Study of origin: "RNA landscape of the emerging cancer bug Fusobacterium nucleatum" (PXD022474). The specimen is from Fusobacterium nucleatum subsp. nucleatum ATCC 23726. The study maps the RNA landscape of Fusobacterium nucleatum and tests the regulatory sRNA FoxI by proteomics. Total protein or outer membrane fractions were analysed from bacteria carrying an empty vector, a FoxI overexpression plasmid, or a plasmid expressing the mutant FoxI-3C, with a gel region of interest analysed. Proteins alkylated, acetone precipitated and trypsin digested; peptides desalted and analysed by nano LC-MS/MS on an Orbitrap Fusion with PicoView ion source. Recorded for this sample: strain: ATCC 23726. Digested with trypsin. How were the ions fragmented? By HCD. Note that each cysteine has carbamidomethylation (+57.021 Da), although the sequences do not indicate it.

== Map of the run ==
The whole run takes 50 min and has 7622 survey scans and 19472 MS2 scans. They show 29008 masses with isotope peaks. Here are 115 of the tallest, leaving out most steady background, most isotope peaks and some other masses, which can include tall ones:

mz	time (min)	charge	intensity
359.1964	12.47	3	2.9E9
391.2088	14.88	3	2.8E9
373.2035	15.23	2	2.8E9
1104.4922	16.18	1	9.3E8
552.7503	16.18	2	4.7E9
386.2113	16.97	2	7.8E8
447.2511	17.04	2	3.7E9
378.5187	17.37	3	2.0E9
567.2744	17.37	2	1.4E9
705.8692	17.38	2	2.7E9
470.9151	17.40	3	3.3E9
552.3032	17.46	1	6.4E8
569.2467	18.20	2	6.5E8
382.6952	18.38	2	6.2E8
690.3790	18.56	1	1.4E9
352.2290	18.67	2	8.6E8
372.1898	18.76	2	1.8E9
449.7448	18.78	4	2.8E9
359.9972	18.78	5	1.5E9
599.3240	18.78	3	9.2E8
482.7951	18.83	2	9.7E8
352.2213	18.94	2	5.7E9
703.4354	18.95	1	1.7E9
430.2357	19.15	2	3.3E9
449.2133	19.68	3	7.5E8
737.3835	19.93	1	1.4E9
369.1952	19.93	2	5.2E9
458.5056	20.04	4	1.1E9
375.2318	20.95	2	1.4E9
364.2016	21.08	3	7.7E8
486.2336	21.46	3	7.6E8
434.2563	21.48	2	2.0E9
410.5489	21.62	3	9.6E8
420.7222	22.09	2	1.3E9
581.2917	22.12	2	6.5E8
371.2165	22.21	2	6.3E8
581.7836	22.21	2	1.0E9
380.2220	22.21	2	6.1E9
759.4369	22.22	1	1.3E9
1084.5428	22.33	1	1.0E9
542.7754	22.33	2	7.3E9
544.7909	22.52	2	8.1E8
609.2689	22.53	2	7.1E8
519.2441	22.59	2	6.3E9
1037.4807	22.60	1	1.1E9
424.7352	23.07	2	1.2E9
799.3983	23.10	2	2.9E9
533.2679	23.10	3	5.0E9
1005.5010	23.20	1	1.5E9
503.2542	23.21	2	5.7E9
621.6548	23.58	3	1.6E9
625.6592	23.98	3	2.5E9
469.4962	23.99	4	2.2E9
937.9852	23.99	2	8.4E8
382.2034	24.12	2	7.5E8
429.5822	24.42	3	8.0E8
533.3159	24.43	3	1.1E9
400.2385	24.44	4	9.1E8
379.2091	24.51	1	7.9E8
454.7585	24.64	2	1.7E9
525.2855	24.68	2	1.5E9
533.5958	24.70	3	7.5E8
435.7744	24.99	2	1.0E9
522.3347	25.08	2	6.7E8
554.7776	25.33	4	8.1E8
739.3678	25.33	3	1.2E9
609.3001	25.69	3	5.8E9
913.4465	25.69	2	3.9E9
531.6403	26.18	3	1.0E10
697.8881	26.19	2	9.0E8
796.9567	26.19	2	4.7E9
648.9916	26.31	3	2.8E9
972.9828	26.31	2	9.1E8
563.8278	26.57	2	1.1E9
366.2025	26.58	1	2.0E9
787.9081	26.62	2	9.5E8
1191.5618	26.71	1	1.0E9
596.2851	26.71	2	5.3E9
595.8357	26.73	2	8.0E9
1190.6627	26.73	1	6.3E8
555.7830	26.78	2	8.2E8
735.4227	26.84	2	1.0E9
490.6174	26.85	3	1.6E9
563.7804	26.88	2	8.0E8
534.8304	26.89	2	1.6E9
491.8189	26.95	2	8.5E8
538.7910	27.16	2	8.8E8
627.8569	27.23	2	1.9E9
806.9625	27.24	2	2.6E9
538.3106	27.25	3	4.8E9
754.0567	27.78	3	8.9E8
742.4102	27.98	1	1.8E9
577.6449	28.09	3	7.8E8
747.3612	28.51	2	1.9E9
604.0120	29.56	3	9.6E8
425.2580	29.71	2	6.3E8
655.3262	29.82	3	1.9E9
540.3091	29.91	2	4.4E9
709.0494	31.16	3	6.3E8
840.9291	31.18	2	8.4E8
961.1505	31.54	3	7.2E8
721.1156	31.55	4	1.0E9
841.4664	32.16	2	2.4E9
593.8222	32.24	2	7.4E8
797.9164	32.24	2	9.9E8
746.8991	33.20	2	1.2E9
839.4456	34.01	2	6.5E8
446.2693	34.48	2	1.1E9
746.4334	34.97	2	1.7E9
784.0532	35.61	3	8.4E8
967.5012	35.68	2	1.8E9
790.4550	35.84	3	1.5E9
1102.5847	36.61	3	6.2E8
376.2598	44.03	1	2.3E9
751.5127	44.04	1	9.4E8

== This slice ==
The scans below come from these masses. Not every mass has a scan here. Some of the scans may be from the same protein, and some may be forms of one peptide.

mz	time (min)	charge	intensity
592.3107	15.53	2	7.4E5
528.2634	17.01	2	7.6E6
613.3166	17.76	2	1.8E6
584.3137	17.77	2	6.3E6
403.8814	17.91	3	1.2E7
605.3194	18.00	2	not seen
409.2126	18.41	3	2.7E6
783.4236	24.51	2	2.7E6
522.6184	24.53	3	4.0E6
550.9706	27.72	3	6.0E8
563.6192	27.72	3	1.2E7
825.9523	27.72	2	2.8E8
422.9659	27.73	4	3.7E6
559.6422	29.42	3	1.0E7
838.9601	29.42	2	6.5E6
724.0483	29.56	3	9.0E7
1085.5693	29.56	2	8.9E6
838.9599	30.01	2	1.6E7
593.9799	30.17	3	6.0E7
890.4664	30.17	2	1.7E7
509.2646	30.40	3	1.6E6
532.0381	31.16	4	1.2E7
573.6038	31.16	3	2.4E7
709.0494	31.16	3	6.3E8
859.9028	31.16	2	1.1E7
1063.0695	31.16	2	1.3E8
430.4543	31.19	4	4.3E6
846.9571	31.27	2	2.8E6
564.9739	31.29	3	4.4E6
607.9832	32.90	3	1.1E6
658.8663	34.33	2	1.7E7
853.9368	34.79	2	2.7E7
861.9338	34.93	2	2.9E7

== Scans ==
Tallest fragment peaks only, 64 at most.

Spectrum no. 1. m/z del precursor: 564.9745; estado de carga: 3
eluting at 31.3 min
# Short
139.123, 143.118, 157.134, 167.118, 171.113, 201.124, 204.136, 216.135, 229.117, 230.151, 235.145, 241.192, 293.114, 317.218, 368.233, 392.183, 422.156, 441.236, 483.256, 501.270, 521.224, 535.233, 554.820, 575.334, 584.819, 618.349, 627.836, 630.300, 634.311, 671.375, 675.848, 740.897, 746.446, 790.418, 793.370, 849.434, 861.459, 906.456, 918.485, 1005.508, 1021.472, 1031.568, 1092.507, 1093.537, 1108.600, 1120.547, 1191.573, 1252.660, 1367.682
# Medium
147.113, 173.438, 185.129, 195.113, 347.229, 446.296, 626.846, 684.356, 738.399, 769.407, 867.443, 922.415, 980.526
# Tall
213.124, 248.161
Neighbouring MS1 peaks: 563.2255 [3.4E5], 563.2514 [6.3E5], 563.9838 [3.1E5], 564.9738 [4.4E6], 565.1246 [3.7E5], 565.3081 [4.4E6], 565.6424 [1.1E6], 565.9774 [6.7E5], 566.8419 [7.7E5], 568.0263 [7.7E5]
Fragment ions: b2 = 213.124, y2 = 248.161, a2 = 185.129, y7 = 867.443, y8 = 980.526, y12(2+) = 684.356, b2-H2O = 195.113, y1 = 147.113, y6 = 738.399, y3 = 347.229, y14(2+) = 769.407, y11(2+) = 626.846, y4 = 446.296, internal GI-CO = 143.118, y13(2+) = 740.897, y2-H2O = 230.151, y5 = 575.334, y9(2+) = 554.820, internal SK = 216.135, internal EY = 293.114, internal YEV = 392.183, internal VT = 201.124, internal EYEV = 521.224, internal ID = 229.117, internal EYE = 422.156, internal GI = 171.113, y7-H2O = 849.434, y12 = 1367.682, b4 = 441.236, y12-NH3(2+) = 675.848, y11 = 1252.660
Plausible peptides: {"(ac)-IGIDGSKLEYEVVTK": "fairly high, 85%"}
From: a variant or close relative of Acetate kinase (ackA, Q8RED7)

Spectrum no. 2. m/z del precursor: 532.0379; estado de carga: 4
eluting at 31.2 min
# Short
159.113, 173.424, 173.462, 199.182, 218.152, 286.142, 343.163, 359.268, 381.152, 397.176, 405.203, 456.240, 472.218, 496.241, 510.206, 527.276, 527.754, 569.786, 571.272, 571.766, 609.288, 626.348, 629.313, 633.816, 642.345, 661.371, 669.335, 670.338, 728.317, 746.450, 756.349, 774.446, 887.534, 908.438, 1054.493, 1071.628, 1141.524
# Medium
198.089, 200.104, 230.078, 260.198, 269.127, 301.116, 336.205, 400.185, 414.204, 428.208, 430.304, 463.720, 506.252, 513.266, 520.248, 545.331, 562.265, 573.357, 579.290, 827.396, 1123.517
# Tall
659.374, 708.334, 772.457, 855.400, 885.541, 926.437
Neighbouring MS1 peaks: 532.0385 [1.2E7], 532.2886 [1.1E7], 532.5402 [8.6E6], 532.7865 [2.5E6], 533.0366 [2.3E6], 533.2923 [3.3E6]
Fragment ions: y6 = 659.374, b8 = 855.400, b7 = 708.334, y7 = 772.457, y8 = 885.541, b9 = 926.437, internal NDA = 301.116, b11-H2O(2+) = 562.265, b11-H2O = 1123.517, y2 = 260.198, internal NDAV = 400.185, b6 = 579.290, y4 = 430.304, b9(2+) = 463.720, y5 = 545.331, b3 = 336.205, b8(2+) = 428.208, internal AQ = 200.104, internal ND = 230.078, b11(2+) = 571.272, y3 = 359.268, b11 = 1141.524, internal IND = 343.163, internal HGGE = 381.152, y6-NH3 = 642.345, b9-H2O = 908.438, b10 = 1054.493, b10(2+) = 527.754, internal DAV = 286.142, y10 = 1071.628
Plausible peptides: {"VVHGGEEFAQSVLINDAVLK": "high, 99%"}
From: Acetate kinase (ackA, Q8RED7)

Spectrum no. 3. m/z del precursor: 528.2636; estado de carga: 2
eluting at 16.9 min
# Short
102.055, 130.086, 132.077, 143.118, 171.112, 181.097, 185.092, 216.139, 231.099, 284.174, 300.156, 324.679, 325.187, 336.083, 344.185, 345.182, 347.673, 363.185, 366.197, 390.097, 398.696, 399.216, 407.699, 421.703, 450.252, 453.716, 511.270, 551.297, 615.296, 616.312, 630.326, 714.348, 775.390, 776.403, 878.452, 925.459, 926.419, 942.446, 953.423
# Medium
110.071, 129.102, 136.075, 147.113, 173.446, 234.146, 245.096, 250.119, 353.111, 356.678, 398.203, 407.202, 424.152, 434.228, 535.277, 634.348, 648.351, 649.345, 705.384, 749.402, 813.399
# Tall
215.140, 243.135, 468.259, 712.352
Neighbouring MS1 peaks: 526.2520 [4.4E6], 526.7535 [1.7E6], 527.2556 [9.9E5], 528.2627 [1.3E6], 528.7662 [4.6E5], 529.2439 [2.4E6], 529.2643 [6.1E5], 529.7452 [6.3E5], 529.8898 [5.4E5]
Fragment ions: b2 = 243.135, a2 = 215.140, y4 = 468.259, y6 = 712.352, y6-CH4SO = 648.351, y7-CH4SO = 749.402, y6(2+) = 356.678, y7 = 813.399, y1 = 147.113, y1-H2O = 129.102, immonium H = 110.071, y7-H2O(2+) = 398.203, internal PM(ox) = 245.096, y7(2+) = 407.202, y5 = 615.296, y2 = 284.174, y6-H2O(2+) = 347.673, y4-H2O = 450.252, b3 = 344.185, y1-NH3 = 130.086, y8 = 942.446, y5-CH4SO = 551.297, y6-CH4SO(2+) = 324.679, immonium E = 102.055, internal PS = 185.092, internal ET = 231.099
Plausible peptides: {"LETPM(ox)PSHK": "high, 99%"}
From: Acetate kinase (ackA, Q8RED7)

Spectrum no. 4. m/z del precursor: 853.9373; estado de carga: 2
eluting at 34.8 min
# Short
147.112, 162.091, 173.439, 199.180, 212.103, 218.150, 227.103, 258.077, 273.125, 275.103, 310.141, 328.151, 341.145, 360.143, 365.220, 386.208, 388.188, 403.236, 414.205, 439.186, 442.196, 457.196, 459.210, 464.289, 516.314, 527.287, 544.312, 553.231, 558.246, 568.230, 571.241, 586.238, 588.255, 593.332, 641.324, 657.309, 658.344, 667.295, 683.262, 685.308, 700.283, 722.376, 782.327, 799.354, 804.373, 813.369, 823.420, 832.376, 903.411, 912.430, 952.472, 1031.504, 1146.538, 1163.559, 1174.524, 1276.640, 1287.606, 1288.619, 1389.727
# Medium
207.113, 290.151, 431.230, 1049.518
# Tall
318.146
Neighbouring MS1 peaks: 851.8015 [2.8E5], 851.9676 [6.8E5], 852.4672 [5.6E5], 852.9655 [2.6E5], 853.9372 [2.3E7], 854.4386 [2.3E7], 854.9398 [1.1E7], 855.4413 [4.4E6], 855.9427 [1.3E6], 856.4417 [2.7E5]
Fragment ions: b2 = 318.146, b3 = 431.230, a2 = 290.151, y9 = 1049.518, internal PETEE = 586.238, y10 = 1163.559, internal PETEEV = 685.308, a1 = 162.091, y3 = 365.220, y4 = 464.289, y12 = 1389.727, y11 = 1276.640, y5 = 593.332, y7 = 823.420, internal PETE = 457.196, internal PET = 328.151, b4 = 544.312, y2 = 218.150, b3-NH3 = 414.205, internal PE = 227.103, y6 = 722.376, internal TEEV = 459.210, y10-NH3 = 1146.538, internal ETE = 360.143, internal PET-H2O = 310.141, a3 = 403.236, y1 = 147.112, b5-NH3 = 641.324, internal NPET = 442.196, y8 = 952.472, internal NPE = 341.145, internal NP = 212.103, y9-H2O = 1031.504, b4-NH3 = 527.287
Plausible peptides: {"(+26)-YQLINPETEEVFAK": "fairly high, 85%"}
From: Acetate kinase (ackA, Q8RED7)

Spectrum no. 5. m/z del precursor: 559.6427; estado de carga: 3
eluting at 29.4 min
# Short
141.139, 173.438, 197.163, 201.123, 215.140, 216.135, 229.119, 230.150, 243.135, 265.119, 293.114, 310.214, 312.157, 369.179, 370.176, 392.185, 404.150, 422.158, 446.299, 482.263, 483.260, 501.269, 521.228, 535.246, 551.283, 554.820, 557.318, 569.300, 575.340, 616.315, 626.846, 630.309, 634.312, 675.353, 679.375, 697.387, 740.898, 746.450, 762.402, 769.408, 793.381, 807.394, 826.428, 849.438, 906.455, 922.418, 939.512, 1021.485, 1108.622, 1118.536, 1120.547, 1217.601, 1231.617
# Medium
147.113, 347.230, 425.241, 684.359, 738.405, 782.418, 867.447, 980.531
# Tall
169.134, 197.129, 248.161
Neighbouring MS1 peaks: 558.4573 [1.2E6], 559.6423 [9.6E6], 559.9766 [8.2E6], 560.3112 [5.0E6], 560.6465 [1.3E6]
Compared with scan 1, the neutral mass is about 16.00 Da lighter. The peaks in common include scan 1's y6, y7, y8, y9(2+), y11(2+), y12(2+), y13(2+) and y14(2+). Shifted by that mass: scan 1's b2 to 197.129, b4 to 425.241.
Fragment ions: b2 = 197.129, a2 = 169.134, y2 = 248.161, y12(2+) = 684.359, y7 = 867.447, y8 = 980.531, y6 = 738.405, y1 = 147.113, y3 = 347.230, b4 = 425.241, y11(2+) = 626.846, y4 = 446.299, y2-H2O = 230.150, b5 = 482.263, internal EY = 293.114, y5 = 575.340, internal YEV = 392.185, internal EYE = 422.158, y13(2+) = 740.898, internal EYEV = 521.228, y7-H2O = 849.438, b3 = 310.214, internal SK = 216.135, b7 = 697.387, b6-H2O = 551.283, y9(2+) = 554.820, internal VT = 201.123, internal ID = 229.119, b11 = 1231.617, b7-H2O = 679.375, y12-H2O(2+) = 675.353, internal LE = 243.135, y4-NH3(2+) = 215.140, b6 = 569.300, y9 = 1108.622, y14(2+) = 769.408, b9 = 939.512, b11(2+) = 616.315, internal EY-CO = 265.119
Plausible peptides: {"(+26)-IGIDGSKLEYEVVTK": "fairly high, 85%"}
From: a variant or close relative of Acetate kinase (ackA, Q8RED7)

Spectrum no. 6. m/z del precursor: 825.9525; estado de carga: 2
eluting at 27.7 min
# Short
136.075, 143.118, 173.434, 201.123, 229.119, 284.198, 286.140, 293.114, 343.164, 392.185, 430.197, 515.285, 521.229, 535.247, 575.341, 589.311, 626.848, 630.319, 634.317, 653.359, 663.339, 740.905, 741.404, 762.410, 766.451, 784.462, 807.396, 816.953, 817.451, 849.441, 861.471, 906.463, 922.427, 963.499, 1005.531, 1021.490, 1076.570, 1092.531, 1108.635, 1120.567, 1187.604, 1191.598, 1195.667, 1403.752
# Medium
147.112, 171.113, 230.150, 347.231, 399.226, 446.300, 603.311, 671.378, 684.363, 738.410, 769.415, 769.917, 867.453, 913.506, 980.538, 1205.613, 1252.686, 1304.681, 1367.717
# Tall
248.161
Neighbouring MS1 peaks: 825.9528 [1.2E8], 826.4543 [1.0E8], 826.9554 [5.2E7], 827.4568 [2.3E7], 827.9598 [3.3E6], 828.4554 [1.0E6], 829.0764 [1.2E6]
Compared with scan 5, the neutral mass is about 26.02 Da lighter. Shared peaks include that scan's y6, y7, y8, y9, y11(2+), y12(2+), y13(2+) and y14(2+). Shifted by that mass: scan 5's b2 to 171.113, b3 to 284.198, b4 to 399.226, b7 to 671.378, b9 to 913.506.
Fragment ions: y2 = 248.161, y3 = 347.231, b11 = 1205.613, y1 = 147.112, y8 = 980.538, y14(2+) isotope = 769.917, y14(2+) = 769.415, b12 = 1304.681, y7 = 867.453, y2-H2O = 230.150, y4 = 446.300, b2 = 171.113, b4 = 399.226, y11 = 1252.686, y12 = 1367.717, b9 = 913.506, y6 = 738.410, y12(2+) = 684.363, b7 = 671.378, b11(2+) = 603.311, b8 = 784.462, y11(2+) = 626.848, y9 = 1108.635, internal GID = 286.140, b10 = 1076.570, b8-H2O = 766.451, p-NH3(2+) = 817.451, b13 = 1403.752, y13(2+) isotope = 741.404, y13(2+) = 740.905, a2 = 143.118, y5 = 575.341, y10 = 1195.667, internal VT = 201.123, internal EY = 293.114, p-H2O(2+) = 816.953, internal YEV = 392.185, internal ID = 229.119, internal GIDG = 343.164, b3 = 284.198, immonium Y = 136.075, internal EYEV = 521.229, y7-H2O = 849.441, b11-H2O = 1187.604, internal LEYE = 535.247
Plausible peptides: {"IGIDGSKLEYEVVTK": "high, 99%"}
From: a variant or close relative of Acetate kinase (ackA, Q8RED7)

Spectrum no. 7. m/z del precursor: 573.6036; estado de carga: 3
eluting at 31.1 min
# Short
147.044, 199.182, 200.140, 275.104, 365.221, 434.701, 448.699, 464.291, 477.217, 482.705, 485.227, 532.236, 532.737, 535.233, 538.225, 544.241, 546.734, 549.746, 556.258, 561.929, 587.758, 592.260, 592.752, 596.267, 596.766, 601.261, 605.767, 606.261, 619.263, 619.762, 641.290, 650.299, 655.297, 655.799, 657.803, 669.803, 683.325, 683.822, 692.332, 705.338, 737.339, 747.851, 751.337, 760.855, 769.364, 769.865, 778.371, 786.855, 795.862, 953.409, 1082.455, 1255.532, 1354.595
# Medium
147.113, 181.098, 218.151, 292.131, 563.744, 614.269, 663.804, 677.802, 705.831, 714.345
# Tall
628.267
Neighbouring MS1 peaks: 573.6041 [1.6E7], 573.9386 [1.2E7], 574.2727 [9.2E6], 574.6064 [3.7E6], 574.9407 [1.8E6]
Relative to scan 4, this peptide measures about 11.93 Da heavier. The peaks in common include that scan's y1, y2, y3 and y4.
Fragment ions: y1 = 147.113, y12(2+) = 714.345, y2 = 218.151, b2 = 292.131, y12-NH3(2+) = 705.831, y13-NH3(2+) = 769.865, y3 = 365.221, y13(2+) = 778.371, y11(2+) = 657.803, b2-NH3 = 275.104, b10 = 1255.532, y13-H2O(2+) = 769.364, y10-NH3(2+) = 592.752, y10-H2O(2+) = 592.260, y4 = 464.291, y9(2+) = 544.241, y9-H2O(2+) = 535.233, y2-H2O = 200.140, b11 = 1354.595, y10(2+) = 601.261
Plausible peptides: {"YQLINPETEEVFAK plus a calcium ion in place of two protons (+37.947 Da), site not determined": "fairly high, 90%"}
From: Acetate kinase (ackA, Q8RED7)

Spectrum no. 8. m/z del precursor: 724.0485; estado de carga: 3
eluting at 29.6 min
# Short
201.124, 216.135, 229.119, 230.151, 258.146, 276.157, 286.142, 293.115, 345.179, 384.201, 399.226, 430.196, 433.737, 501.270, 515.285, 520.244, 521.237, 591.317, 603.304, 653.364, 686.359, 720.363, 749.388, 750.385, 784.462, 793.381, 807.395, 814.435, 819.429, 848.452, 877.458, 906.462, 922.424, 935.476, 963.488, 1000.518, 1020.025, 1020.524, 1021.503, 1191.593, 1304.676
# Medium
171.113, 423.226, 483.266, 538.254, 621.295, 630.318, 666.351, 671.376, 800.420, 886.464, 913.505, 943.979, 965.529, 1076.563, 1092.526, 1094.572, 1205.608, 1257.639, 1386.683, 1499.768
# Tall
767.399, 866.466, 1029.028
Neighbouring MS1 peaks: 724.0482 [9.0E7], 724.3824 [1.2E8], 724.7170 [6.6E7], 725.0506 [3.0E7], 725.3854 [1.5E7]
Against scan 6, this peptide measures about 519.23 Da heavier. Recurring here: that scan's b4, b7, b8, b9, b10, b11, b11(2+) and b12. Moved by the same mass: that scan's y1 to 666.351 (y5 here), y2 to 767.399 (y6 here), y3 to 866.466 (y7 here), y4 to 965.529 (y8 here), y5 to 1094.572 (y9 here).
Fragment ions: y6 = 767.399, y7 = 866.466, y18(2+) = 1029.028, y8 = 965.529, y4 = 538.254, y3 = 423.226, y5 = 666.351, b2 = 171.113, y16(2+) = 943.979, y10 = 1257.639, y9 = 1094.572, y11 = 1386.683, y15(2+) = 886.464, b11 = 1205.608, y12 = 1499.768, y8(2+) = 483.266, b9 = 913.505, b7 = 671.376, b10 = 1076.563, b4 = 399.226, internal TK = 230.151, y18-NH3(2+) = 1020.524, y12(2+) = 750.385, internal EY = 293.115, internal GID = 286.142, y4-H2O = 520.244, y6-H2O = 749.388, y13(2+) = 814.435, y16-NH3(2+) = 935.476, y2-H2O = 258.146, b11(2+) = 603.304, b12 = 1304.676, y7(2+) = 433.737, y6(2+) = 384.201, y2 = 276.157, y17(2+) = 1000.518, internal SK = 216.135, internal ID = 229.119, internal TKD = 345.179, y18(3+) = 686.359, b8 = 784.462, b7-H2O = 653.364, internal VT = 201.124, y7-H2O = 848.452, y18-H2O(2+) = 1020.025, y15-H2O(2+) = 877.458
Plausible peptides: {"IGIDGSKLEYEVVTKDFEK": "high, 99%"}
From: a variant or close relative of Acetate kinase (ackA, Q8RED7)

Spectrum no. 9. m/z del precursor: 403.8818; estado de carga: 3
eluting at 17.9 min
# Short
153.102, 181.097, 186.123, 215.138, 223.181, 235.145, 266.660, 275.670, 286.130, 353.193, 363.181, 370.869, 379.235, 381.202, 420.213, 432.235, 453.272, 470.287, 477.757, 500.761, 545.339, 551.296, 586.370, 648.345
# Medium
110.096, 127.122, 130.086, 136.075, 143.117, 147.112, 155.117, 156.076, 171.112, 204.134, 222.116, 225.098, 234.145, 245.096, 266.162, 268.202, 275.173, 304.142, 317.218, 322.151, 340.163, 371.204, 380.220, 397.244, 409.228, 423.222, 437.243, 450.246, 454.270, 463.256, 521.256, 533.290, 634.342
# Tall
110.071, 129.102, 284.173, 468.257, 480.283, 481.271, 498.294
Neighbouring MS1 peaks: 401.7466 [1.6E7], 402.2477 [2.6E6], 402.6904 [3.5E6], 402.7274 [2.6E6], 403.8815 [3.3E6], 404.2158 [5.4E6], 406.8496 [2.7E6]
Relative to scan 3, the neutral mass is about 154.11 Da heavier. The peaks in common include scan 3's y1, y2 and y4. Moved by the same mass: scan 3's b2 to 397.244 (b3 here), b3 to 498.294 (b4 here).
Fragment ions: b4-NH3 = 481.271, b4 = 498.294, y4 = 468.257, b4-H2O = 480.283, y1-H2O = 129.102, immonium H = 110.071, y2 = 284.173, y3 = 371.204, a1 = 127.122, y2-H2O = 266.162, y1 = 147.112, internal SH = 225.098, y1-NH3 = 130.086, b1 = 155.117, b3-NH3 = 380.220, internal PSH-H2O = 304.142, y4-H2O = 450.246, internal PSH = 322.151, b3 = 397.244, b2 = 268.202, internal PM(ox) = 245.096, y5-CH4SO = 551.296, y6-CH4SO = 648.345, b7(2+) = 420.213, y3-H2O = 353.193, b6-NH3(2+) = 363.181, b3-H2O = 379.235
Plausible peptides: {"(+26)-KLETPM(ox)PSHK": "fairly high, 85%"}
From: Acetate kinase (ackA, Q8RED7)

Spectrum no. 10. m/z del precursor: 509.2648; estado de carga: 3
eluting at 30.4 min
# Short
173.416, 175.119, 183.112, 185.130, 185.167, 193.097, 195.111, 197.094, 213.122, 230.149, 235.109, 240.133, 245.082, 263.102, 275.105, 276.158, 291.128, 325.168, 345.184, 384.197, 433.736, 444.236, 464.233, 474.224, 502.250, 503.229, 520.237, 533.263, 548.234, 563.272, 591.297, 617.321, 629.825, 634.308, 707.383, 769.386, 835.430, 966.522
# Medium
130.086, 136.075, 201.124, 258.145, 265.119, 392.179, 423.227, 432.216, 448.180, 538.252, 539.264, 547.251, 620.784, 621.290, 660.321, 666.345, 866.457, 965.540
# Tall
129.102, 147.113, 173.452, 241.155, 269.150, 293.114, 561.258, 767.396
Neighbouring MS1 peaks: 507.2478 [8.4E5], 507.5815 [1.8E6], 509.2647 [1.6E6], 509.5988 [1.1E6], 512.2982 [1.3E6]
Relative to scan 8, this peptide measures about 644.35 Da lighter. The peaks in common include scan 8's y3, y4, y5, y6, y6(2+), y7, y7(2+) and y8. Moved by the same mass: scan 8's b9 to 269.150 (b2 here), b10 to 432.216 (b3 here), b11 to 561.258 (b4 here), b12 to 660.321 (b5 here).
Fragment ions: b2 = 269.150, b4 = 561.258, a2 = 241.155, y1-H2O = 129.102, y6 = 767.396, internal EY = 293.114, y1 = 147.113, b3 = 432.216, y4 = 538.252, immonium Y = 136.075, y1-NH3 = 130.086, y7 = 866.457, y3 = 423.227, internal EY-CO = 265.119, y5 = 666.345, b5 = 660.321, y2-H2O = 258.145, internal VT = 201.124, y8 = 965.540, a4 = 533.263, internal DF-CO = 235.109, y2 = 276.158, y4-H2O = 520.237, y6(2+) = 384.197, internal TK = 230.149, internal DF = 263.102, y7(2+) = 433.736, internal VT-H2O = 183.112, internal EY-H2O = 275.105, y5-NH3(2+) = 325.168
Plausible peptides: {"(+26)-LEYEVVTKDFEK": "fairly high, 90%"}
From: a variant or close relative of Acetate kinase (ackA, Q8RED7)

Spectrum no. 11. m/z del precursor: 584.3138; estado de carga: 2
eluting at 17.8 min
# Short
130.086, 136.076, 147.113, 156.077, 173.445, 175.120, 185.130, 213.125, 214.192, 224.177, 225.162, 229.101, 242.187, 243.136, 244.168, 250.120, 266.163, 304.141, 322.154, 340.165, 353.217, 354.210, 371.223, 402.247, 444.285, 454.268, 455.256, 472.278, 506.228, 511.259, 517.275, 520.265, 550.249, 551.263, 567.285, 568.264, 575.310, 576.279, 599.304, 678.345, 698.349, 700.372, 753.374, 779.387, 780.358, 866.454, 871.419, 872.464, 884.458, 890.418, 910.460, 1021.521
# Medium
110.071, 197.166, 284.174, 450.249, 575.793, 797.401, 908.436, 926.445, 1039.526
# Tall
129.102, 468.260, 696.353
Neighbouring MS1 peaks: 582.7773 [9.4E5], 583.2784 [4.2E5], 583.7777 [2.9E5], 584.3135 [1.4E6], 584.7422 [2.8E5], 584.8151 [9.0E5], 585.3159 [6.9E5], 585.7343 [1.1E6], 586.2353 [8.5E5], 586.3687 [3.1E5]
Compared with scan 9, this peptide measures about 42.01 Da lighter. Recurring here: scan 9's y1, y2 and y4.
Fragment ions: y1-H2O = 129.102, y4 = 468.260, y6 = 696.353, y9 = 1039.526, y8 = 926.445, y7 = 797.401, immonium H = 110.071, y2 = 284.174, y8-H2O = 908.436, y4-H2O = 450.249, y1 = 147.113, p-H2O(2+) = 575.310, y2-H2O = 266.163, b4-H2O = 454.268, b2 = 242.187, y9(2+) = 520.265, b9 = 1021.521, b3-H2O = 353.217, b4 = 472.278, y6-NH3(2+) = 340.165, b8 = 884.458, y5 = 599.304, b2-H2O = 224.177, b6 = 700.372, y6-H2O = 678.345, y7-H2O = 779.387, b2-NH3 = 225.162, b8-H2O = 866.454, internal PSH = 322.154, y1-NH3 = 130.086, internal PMPSH = 550.249, internal PM = 229.101, internal LE = 243.136, b4-NH3 = 455.256, b9(2+) = 511.259, internal PSH-H2O = 304.141, a2 = 214.192, a4 = 444.285
Plausible peptides: {"KLETPMPSHK": "high, 99%"}
From: Acetate kinase (ackA, Q8RED7)

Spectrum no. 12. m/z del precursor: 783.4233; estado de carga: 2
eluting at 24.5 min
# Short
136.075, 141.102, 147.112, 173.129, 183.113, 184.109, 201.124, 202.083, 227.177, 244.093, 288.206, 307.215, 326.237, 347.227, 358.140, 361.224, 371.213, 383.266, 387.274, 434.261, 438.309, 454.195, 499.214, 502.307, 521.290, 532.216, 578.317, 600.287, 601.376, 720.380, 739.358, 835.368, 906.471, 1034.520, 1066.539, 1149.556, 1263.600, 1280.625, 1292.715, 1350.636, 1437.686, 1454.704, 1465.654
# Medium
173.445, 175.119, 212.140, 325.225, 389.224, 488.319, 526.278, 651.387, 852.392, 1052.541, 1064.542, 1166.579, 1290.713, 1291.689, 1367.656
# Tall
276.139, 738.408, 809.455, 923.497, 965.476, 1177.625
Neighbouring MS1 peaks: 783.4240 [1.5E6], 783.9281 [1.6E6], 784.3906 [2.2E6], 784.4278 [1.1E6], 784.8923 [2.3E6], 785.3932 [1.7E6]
Fragment ions: y11 = 1177.625, y9 = 965.476, b2 = 276.139, b3 = 389.224, y10 = 1064.542, y8 = 852.392, b2-CH4SO = 212.140, y12 = 1290.713, b3-CH4SO = 325.225, y6 = 578.317, b4 = 502.307, b5 = 601.376, y1 = 147.112, b3-H2O = 371.213, b4-CH4SO = 438.309, y4 = 434.261, y8-NH3 = 835.368, y5 = 521.290, y3 = 347.227, a3 = 361.224
Plausible peptides: {"M(ox)KILVINCGSSSLK": "high, 99%"}
From: Acetate kinase (ackA, Q8RED7)
Likely interfering peptide: LSSNNENASYTVLR, 2+, precursor 784.39. Ions: y1 = 175.119, b2 = 201.124, y2 = 288.206, y3 = 387.274, y4 = 488.319, y5 = 651.387, y7 = 809.455, y8 = 923.497, y9 = 1052.541, y10 = 1166.579, y11 = 1280.625, y12 = 1367.656

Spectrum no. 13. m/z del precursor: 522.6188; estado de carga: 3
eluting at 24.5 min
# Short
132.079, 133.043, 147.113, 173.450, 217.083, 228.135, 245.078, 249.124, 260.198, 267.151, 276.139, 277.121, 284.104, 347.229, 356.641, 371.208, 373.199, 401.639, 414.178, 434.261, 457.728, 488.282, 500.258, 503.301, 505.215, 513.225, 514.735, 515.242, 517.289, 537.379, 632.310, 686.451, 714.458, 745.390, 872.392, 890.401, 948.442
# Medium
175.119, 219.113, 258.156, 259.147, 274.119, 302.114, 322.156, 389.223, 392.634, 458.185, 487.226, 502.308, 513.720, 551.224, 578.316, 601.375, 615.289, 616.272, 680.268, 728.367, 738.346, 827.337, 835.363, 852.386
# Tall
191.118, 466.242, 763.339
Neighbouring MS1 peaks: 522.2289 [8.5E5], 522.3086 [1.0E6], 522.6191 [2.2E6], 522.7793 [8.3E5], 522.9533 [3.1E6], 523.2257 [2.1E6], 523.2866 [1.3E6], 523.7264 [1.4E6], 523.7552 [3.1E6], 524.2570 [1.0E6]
Same neutral mass as scan 12, in a different charge state and at about the same time. Shared peaks include that scan's b3, b4, b5, y1, y3, y4, y6 and y8.
Fragment ions: b5 = 601.375, y6 = 578.316, y8 = 852.386, y7 = 738.346, b4 = 502.308, y8-NH3 = 835.363, b3 = 389.223, y1 = 147.113, b2 = 276.139, y4 = 434.261, b6 = 714.458, y3 = 347.229, y9-NH3 = 948.442, b5-CH4SO = 537.379, y2 = 260.198, immonium C(cam) = 133.043, b3-H2O = 371.208
Plausible peptides: {"M(ox)KILVINCGSSSLK": "high, 99%"}
From: Acetate kinase (ackA, Q8RED7)

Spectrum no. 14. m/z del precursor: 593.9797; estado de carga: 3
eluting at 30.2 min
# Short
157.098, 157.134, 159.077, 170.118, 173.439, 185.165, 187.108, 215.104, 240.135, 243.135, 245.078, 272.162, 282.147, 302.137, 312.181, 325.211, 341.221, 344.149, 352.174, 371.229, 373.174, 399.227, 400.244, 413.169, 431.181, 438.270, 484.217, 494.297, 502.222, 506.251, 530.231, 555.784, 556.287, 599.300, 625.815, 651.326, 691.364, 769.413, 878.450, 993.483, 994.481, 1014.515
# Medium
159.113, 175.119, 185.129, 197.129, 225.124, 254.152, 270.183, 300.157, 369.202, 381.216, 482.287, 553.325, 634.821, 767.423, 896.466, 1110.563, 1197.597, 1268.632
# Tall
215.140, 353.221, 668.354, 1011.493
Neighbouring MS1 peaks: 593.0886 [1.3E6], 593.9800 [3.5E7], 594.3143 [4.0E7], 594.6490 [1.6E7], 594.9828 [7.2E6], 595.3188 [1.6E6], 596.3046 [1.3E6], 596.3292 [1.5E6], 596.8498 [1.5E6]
Fragment ions: a2 = 215.140, y9 = 1011.493, y6 = 668.354, y3 = 369.202, y5 = 553.325, y7 = 767.423, y11 = 1197.597, y8 = 896.466, y10 = 1110.563, y12 = 1268.632, b4-H2O = 381.216, b2-H2O = 225.124, internal IGV = 270.183, y4 = 482.287, internal IA = 185.129, y1 = 175.119, internal SV-CO = 159.113, y12(2+) = 634.821, b3 = 300.157, y11(2+) = 599.300, b2 = 243.135, b3-H2O = 282.147, internal DE = 245.078, a3 = 272.162, y9(2+) = 506.251, internal IA-CO = 157.134, a4 = 371.229, y2 = 312.181, internal VDE = 344.149, internal SV = 187.108, internal SVD = 302.137, internal GVIA = 341.221, internal AS = 159.077, y10(2+) isotope = 556.287, y8-H2O = 878.450, y13(2+) = 691.364, y10(2+) = 555.784, internal ASVD = 373.174, b4 = 399.227, internal SVDE = 431.181, y15(2+) = 769.413, b5-H2O = 494.297, internal GV = 157.098, internal VD = 215.104, y9-H2O = 993.483, y3-NH3 = 352.174, y6-NH3 = 651.326, y12-H2O(2+) = 625.815
Plausible peptides: {"EIGVIASVDEVDAIGHR": "high, 99%"}
From: Acetate kinase (ackA, Q8RED7)

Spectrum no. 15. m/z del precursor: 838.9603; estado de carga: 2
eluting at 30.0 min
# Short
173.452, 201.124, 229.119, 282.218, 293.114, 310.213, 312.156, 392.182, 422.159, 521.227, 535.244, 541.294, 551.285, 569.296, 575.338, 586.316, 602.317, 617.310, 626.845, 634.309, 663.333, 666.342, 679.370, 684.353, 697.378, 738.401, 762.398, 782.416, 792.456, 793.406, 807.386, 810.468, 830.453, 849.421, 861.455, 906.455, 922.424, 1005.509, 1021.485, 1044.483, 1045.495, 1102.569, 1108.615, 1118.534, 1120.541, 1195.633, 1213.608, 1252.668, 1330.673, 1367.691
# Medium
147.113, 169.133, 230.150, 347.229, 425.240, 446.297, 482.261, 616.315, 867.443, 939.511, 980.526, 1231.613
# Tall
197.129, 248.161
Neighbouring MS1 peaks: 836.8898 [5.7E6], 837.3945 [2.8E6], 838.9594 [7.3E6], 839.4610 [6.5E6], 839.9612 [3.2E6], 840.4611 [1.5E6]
Same neutral mass as scan 5, at another charge. Recurring here: scan 5's y4, y5, y6, y7, y8, y9, y11(2+) and y12(2+).
Fragment ions: b2 = 197.129, y2 = 248.161, b4 = 425.240, y1 = 147.113, y3 = 347.229, a2 = 169.133, b11 = 1231.613, y8 = 980.526, b5 = 482.261, y7 = 867.443, y2-H2O = 230.150, b9 = 939.511, b11(2+) = 616.315, y4 = 446.297, b8 = 810.468, y12 = 1367.691, y11 = 1252.668, b3 = 310.213, b12 = 1330.673, y6 = 738.401, b7 = 697.378, b6 = 569.296, b10 = 1102.569, b8-H2O = 792.456, b6-H2O = 551.285, internal EY = 293.114, y9 = 1108.615, y5 = 575.338, p-NH3(2+) = 830.453, internal VT = 201.124, internal YEV = 392.182, y11(2+) = 626.845, b7-H2O = 679.370, y12(2+) = 684.353, y7-H2O = 849.421, b11-H2O = 1213.608, a6 = 541.294, internal EYEV = 521.227, a3 = 282.218, internal ID = 229.119
Plausible peptides: {"(+26)-IGIDGSKLEYEVVTK": "medium, 65%"}
From: a variant or close relative of Acetate kinase (ackA, Q8RED7), if the peptide is right

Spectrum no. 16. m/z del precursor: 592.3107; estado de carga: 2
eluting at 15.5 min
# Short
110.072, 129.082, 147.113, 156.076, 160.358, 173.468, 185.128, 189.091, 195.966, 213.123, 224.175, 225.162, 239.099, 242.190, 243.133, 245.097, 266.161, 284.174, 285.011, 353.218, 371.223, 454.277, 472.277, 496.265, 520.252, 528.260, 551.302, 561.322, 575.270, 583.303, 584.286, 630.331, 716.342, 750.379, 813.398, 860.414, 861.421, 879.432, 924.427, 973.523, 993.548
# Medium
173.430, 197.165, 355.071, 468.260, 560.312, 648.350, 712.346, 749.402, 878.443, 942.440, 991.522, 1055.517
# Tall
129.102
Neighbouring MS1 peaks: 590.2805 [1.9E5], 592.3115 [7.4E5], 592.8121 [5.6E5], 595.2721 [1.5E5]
Relative to scan 11, the neutral mass is about 15.99 Da heavier. Shared peaks include scan 11's b2, b4, y1, y2 and y4. Moved by the same mass, divided by the ion's charge: scan 11's y6 to 712.346, y7 to 813.398, y8 to 942.440, y9 to 1055.517, y9(2+) to 528.260.
Fragment ions: y1-H2O = 129.102, y4 = 468.260, y6 = 712.346, p-CH4SO(2+) = 560.312, y9-CH4SO = 991.522, y8-CH4SO = 878.443, y8 = 942.440, y6-CH4SO = 648.350, y9 = 1055.517, y1 = 147.113, y7 = 813.398, b4 = 472.277, y2 = 284.174, immonium H = 110.072, y8-H2O = 924.427, b3 = 371.223, b2 = 242.190, b2-H2O = 224.175, p-H2O(2+) = 583.303, y9-CH4SO(2+) = 496.265, y2-H2O = 266.161, y9(2+) = 528.260, b3-H2O = 353.218, b2-NH3 = 225.162
Plausible peptides: {"KLETPM(ox)PSHK": "high, 99%"}
From: Acetate kinase (ackA, Q8RED7)

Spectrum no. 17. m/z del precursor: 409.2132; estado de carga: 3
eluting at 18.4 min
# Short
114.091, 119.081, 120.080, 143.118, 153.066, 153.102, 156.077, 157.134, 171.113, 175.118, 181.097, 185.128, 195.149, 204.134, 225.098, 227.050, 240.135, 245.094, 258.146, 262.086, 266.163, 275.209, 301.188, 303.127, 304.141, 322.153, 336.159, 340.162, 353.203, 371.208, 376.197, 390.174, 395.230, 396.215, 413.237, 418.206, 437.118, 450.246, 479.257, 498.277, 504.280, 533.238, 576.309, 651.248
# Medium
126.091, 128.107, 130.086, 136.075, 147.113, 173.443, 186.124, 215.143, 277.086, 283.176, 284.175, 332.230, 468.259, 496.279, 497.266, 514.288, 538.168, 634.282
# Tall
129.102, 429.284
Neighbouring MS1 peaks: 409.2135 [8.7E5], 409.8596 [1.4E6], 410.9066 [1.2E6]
Relative to scan 16, the neutral mass is about 42.01 Da heavier. The peaks in common include scan 16's y1, y2 and y4. Shifted by that mass: that scan's b3 to 413.237, b4 to 514.288.
Fragment ions: y1-H2O = 129.102, y4 = 468.259, y1 = 147.113, b4 = 514.288, b4-NH3 = 497.266, y1-NH3 = 130.086, y2 = 284.175, b4-H2O = 496.279, b1 = 171.113, y4-H2O = 450.246, y3 = 371.208, y2-H2O = 266.163, b3 = 413.237, internal PSH-H2O = 304.141, a1 = 143.118, b3-NH3 = 396.215, b3-H2O = 395.230, internal PSH = 322.153
Plausible peptides: {"(ac)-KLETPM(ox)PSHK": "fairly high, 90%"}
From: Acetate kinase (ackA, Q8RED7)

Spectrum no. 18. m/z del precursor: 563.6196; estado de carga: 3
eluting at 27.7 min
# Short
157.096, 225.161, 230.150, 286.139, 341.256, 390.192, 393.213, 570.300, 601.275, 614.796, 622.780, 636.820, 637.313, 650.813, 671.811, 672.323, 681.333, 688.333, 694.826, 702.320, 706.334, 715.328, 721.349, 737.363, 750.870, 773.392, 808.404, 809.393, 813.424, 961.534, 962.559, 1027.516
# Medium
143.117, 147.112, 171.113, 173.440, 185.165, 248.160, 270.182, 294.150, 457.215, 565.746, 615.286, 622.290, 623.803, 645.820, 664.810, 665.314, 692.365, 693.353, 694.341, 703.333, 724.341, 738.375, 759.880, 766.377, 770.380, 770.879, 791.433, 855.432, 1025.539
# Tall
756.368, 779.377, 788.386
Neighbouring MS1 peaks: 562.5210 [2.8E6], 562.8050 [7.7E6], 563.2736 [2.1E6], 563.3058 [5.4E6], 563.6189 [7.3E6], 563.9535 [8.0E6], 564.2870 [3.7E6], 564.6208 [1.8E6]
Against scan 6, this peptide measures about 37.95 Da heavier. Shared peaks include that scan's b2, y1 and y2. Shifted by that mass, divided by the ion's charge: that scan's b11(2+) to 622.290, y11(2+) to 645.820, y12(2+) to 703.333, y13(2+) to 759.880, y14(2+) to 788.386.
Fragment ions: y14(2+) = 788.386, y14-H2O(2+) = 779.377, y11(2+) = 645.820, y12(2+) = 703.333, y1 = 147.112, y2 = 248.160, b2 = 171.113, a2 = 143.117, b11(2+) = 622.290, y13(2+) = 759.880, y11-H2O(2+) = 636.820, y12-NH3(2+) = 694.826, y11-NH3(2+) = 637.313, y13-H2O(2+) = 750.870, b12(2+) = 671.811, y2-H2O = 230.150, b13(2+) = 721.349, internal GID = 286.139
Plausible peptides: {"IGIDGSKLEYEVVTK with a calcium ion in place of two protons (+37.947 Da); the site is not settled": "fairly high, 90%"}
From: a variant or close relative of Acetate kinase (ackA, Q8RED7)

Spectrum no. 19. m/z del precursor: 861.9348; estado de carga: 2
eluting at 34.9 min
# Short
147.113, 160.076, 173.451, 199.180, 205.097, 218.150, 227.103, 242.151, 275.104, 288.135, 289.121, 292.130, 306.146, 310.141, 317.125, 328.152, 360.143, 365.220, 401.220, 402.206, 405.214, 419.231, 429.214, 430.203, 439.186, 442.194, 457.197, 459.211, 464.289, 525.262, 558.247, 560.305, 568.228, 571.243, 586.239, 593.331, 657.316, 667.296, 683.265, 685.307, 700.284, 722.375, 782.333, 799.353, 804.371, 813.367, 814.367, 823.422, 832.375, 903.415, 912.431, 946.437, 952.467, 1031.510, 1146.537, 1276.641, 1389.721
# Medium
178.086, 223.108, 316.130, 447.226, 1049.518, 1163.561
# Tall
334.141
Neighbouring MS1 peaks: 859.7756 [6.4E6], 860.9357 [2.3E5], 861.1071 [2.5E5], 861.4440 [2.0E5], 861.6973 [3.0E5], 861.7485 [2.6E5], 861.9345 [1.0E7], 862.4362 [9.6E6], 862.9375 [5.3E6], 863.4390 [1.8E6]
Compared with scan 7, the neutral mass is about 4.07 Da heavier. The peaks in common include that scan's y1, y2, y3 and y4.
Fragment ions: b2 = 334.141, b3 = 447.226, y9 = 1049.518, a1 = 178.086, y10 = 1163.561, b2-H2O = 316.130, internal PETEE = 586.239, internal PETEEV = 685.307, a2 = 306.146, y11 = 1276.641, y3 = 365.220, y4 = 464.289, b3-H2O = 429.214, y7 = 823.422, b3-NH3 = 430.203, y5 = 593.331, y12 = 1389.721, internal PETE = 457.197, internal PET = 328.152, y10-NH3 = 1146.537, y6 = 722.375, y2 = 218.150, internal PE = 227.103, internal ETE = 360.143, a3 = 419.231, internal QL = 242.151, internal TEEV = 459.211, b4 = 560.305, y8 = 952.467, internal PET-H2O = 310.141, y1 = 147.113, y9-H2O = 1031.510, y9(2+) = 525.262, internal NPET = 442.194
Plausible peptides: {"(ac)-YQLINPETEEVFAK": "medium, 80%"}
From: Acetate kinase (ackA, Q8RED7), if the peptide is right

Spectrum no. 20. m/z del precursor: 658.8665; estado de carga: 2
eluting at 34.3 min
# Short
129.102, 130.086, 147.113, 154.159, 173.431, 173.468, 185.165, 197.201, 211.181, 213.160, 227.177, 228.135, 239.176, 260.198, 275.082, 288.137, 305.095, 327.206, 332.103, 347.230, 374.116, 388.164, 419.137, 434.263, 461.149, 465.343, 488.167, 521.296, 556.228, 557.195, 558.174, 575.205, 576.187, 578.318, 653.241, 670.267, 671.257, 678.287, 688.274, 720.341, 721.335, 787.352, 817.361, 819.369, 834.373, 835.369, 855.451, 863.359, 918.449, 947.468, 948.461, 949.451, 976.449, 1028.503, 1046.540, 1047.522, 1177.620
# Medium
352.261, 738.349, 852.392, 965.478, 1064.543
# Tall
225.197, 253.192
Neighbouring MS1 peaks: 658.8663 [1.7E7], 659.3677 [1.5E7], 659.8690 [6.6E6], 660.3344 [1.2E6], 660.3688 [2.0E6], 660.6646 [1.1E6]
Compared with scan 12, this peptide measures about 249.11 Da lighter. Shared peaks include scan 12's y3, y4, y5, y6, y8, y9, y10 and y11. Shifted by that mass: scan 12's b4 to 253.192 (b2 here), b5 to 352.261 (b3 here).
Fragment ions: a2 = 225.197, b2 = 253.192, y10 = 1064.543, y9 = 965.478, y8 = 852.392, b3 = 352.261, y7 = 738.349, y6 = 578.318, y4 = 434.263, y8-NH3 = 835.369, y3 = 347.230, y5 = 521.296, y1 = 147.113, y10-NH3 = 1047.522, internal NC = 275.082, internal LV-CO = 185.165, y9-H2O = 947.468, y2 = 260.198, y10-H2O = 1046.540, y1-H2O = 129.102, internal NCGS = 419.137, y8-H2O = 834.373, y1-NH3 = 130.086, internal IN = 228.135, y7-H2O = 720.341, internal LV = 213.160, y11 = 1177.620, b4 = 465.343, internal VIN = 327.206, internal INC = 388.164, internal NCG = 332.103, internal CGS = 305.095
Plausible peptides: {"(+26)-ILVINCGSSSLK": "medium, 80%"}
From: Acetate kinase (ackA, Q8RED7), if the peptide is right

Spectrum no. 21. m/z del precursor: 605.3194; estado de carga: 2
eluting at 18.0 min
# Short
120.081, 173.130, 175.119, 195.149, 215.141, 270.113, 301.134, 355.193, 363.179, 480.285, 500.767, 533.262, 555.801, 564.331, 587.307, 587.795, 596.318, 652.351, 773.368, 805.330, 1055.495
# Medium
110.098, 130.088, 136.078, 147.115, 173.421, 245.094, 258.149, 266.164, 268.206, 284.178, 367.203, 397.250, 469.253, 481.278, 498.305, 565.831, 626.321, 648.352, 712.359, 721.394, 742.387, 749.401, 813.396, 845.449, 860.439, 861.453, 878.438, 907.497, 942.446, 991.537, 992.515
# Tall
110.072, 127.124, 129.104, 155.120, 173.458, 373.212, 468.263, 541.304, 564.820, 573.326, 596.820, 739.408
Same neutral mass as scan 9, at another charge and at about the same time. The peaks in common include that scan's b1, b2, b3, b4, y1, y2 and y4.
Fragment ions: b1 = 155.120, p-CH4SO(2+) = 573.326, p-NH3(2+) = 596.820, y1-H2O = 129.104, immonium H = 110.072, a1 = 127.124, y4 = 468.263, y1 = 147.115, y6 = 712.359, y6-CH4SO = 648.352, y8 = 942.446, y9-CH4SO = 991.537, y2 = 284.178, y1-NH3 = 130.088, b2 = 268.206, y7-CH4SO = 749.401, y7 = 813.396, y2-H2O = 266.164, b4-NH3 = 481.278, b3 = 397.250, b4 = 498.305, b6 = 742.387, b4-H2O = 480.285, p-H2O(2+) = 596.318, b6-NH3(2+) = 363.179
Plausible peptides: {"(+26)-KLETPM(ox)PSHK": "medium, 80%"}
From: Acetate kinase (ackA, Q8RED7), if the peptide is right

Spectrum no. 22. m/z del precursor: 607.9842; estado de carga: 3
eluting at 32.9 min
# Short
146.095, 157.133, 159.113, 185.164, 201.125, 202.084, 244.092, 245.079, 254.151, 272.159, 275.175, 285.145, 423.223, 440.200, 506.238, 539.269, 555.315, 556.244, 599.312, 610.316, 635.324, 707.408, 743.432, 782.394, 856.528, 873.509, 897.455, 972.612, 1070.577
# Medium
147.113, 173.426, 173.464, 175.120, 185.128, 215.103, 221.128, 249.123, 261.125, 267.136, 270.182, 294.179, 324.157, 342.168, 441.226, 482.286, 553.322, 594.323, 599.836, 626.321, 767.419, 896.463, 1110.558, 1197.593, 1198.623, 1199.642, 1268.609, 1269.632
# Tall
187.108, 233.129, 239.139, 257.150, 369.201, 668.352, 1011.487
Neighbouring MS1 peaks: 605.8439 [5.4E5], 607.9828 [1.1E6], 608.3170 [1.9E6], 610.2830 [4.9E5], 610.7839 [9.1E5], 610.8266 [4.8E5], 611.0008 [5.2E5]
Fragment ions: no assignments
Plausible peptides: unknown

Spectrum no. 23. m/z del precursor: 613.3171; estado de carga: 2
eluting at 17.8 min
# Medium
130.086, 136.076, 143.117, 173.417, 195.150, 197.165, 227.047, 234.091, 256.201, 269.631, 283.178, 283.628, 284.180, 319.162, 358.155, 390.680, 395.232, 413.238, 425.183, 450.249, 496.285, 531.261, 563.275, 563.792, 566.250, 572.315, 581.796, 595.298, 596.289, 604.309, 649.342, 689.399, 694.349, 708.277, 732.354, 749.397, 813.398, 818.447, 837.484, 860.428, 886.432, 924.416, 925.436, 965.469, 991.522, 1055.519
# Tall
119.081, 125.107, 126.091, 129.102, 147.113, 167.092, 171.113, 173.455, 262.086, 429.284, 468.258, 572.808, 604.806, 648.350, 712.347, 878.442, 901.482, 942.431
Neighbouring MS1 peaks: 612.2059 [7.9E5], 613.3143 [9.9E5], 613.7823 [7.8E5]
The same neutral mass as scan 17, at another charge. The peaks in common include scan 17's b1, b3, y1 and y4.
Fragment ions: y1-H2O = 129.102, b1 = 171.113, y4 = 468.258, p-NH3(2+) = 604.806, y6 = 712.347, y8-CH4SO = 878.442, y1 = 147.113, y8 = 942.431, y6-CH4SO = 648.350, y9-CH4SO = 991.522, y7-CH4SO = 749.397, y1-NH3 = 130.086, p-H2O(2+) = 604.309, y7 = 813.398, y8-H2O = 924.416, y9 = 1055.519, a1 = 143.117, b9-H2O(2+) = 531.261, a2 = 256.201, y4-H2O = 450.249, b3 = 413.238, b8-NH3 = 925.436, b3-H2O = 395.232, b4-H2O = 496.285
Plausible peptides: {"(ac)-KLETPM(ox)PSHK": "fairly high, 85%"}
From: Acetate kinase (ackA, Q8RED7)

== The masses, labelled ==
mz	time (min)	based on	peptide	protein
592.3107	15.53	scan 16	KLETPM(ox)PSHK	ackA
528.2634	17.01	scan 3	LETPM(ox)PSHK	ackA
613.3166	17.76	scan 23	(ac)-KLETPM(ox)PSHK	ackA
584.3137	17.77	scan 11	KLETPMPSHK	ackA
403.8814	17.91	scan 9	(+26)-KLETPM(ox)PSHK	ackA
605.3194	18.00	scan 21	(+26)-KLETPM(ox)PSHK (uncertain)	ackA, if the peptide is right
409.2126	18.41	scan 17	(ac)-KLETPM(ox)PSHK	ackA
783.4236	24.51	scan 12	M(ox)KILVINCGSSSLK	ackA
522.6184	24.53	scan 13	M(ox)KILVINCGSSSLK	ackA
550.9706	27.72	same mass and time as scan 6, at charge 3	IGIDGSKLEYEVVTK	a variant or close relative of ackA
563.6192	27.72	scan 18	IGIDGSKLEYEVVTK and a calcium ion in place of two protons (+37.947 Da), position not fixed by the fragments	a variant or close relative of ackA
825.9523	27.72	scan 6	IGIDGSKLEYEVVTK	a variant or close relative of ackA
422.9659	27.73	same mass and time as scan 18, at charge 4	IGIDGSKLEYEVVTK and a calcium ion in place of two protons (+37.947 Da), position not fixed by the fragments	a variant or close relative of ackA
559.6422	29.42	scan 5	(+26)-IGIDGSKLEYEVVTK	a variant or close relative of ackA
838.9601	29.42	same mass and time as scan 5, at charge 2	(+26)-IGIDGSKLEYEVVTK	a variant or close relative of ackA
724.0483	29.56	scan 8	IGIDGSKLEYEVVTKDFEK	a variant or close relative of ackA
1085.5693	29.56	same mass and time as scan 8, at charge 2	IGIDGSKLEYEVVTKDFEK	a variant or close relative of ackA
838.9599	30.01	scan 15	(+26)-IGIDGSKLEYEVVTK (uncertain)	a variant or close relative of ackA, if the peptide is right
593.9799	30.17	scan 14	EIGVIASVDEVDAIGHR	ackA
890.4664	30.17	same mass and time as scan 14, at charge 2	EIGVIASVDEVDAIGHR	ackA
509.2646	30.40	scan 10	(+26)-LEYEVVTKDFEK	a variant or close relative of ackA
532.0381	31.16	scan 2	VVHGGEEFAQSVLINDAVLK	ackA
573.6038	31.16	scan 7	YQLINPETEEVFAK and a calcium ion in place of two protons (+37.947 Da), position not fixed by the fragments	ackA
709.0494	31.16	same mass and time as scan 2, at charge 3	VVHGGEEFAQSVLINDAVLK	ackA
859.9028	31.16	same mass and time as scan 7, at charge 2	YQLINPETEEVFAK plus a calcium ion in place of two protons (+37.947 Da), site not determined	ackA
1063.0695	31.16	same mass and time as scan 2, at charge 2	VVHGGEEFAQSVLINDAVLK	ackA
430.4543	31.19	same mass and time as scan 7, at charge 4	YQLINPETEEVFAK + a calcium ion in place of two protons (+37.947 Da) (site open)	ackA
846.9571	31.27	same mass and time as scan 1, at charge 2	(ac)-IGIDGSKLEYEVVTK	a variant or close relative of ackA
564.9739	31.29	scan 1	(ac)-IGIDGSKLEYEVVTK	a variant or close relative of ackA
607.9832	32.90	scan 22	unlabelled	-
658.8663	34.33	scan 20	(+26)-ILVINCGSSSLK (uncertain)	ackA, if the peptide is right
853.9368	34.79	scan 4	(+26)-YQLINPETEEVFAK	ackA
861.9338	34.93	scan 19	(ac)-YQLINPETEEVFAK (uncertain)	ackA, if the peptide is right

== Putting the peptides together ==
- Scans 1, 2, 3, 4, 5, 6, 7, 8, 9, 10, 11, 12, 13, 14, 16, 17, 18 and 23: 9 peptides of Acetate kinase (ackA, Q8RED7) or of its close relatives. Scans 15, 19, 20 and 21 may belong here too.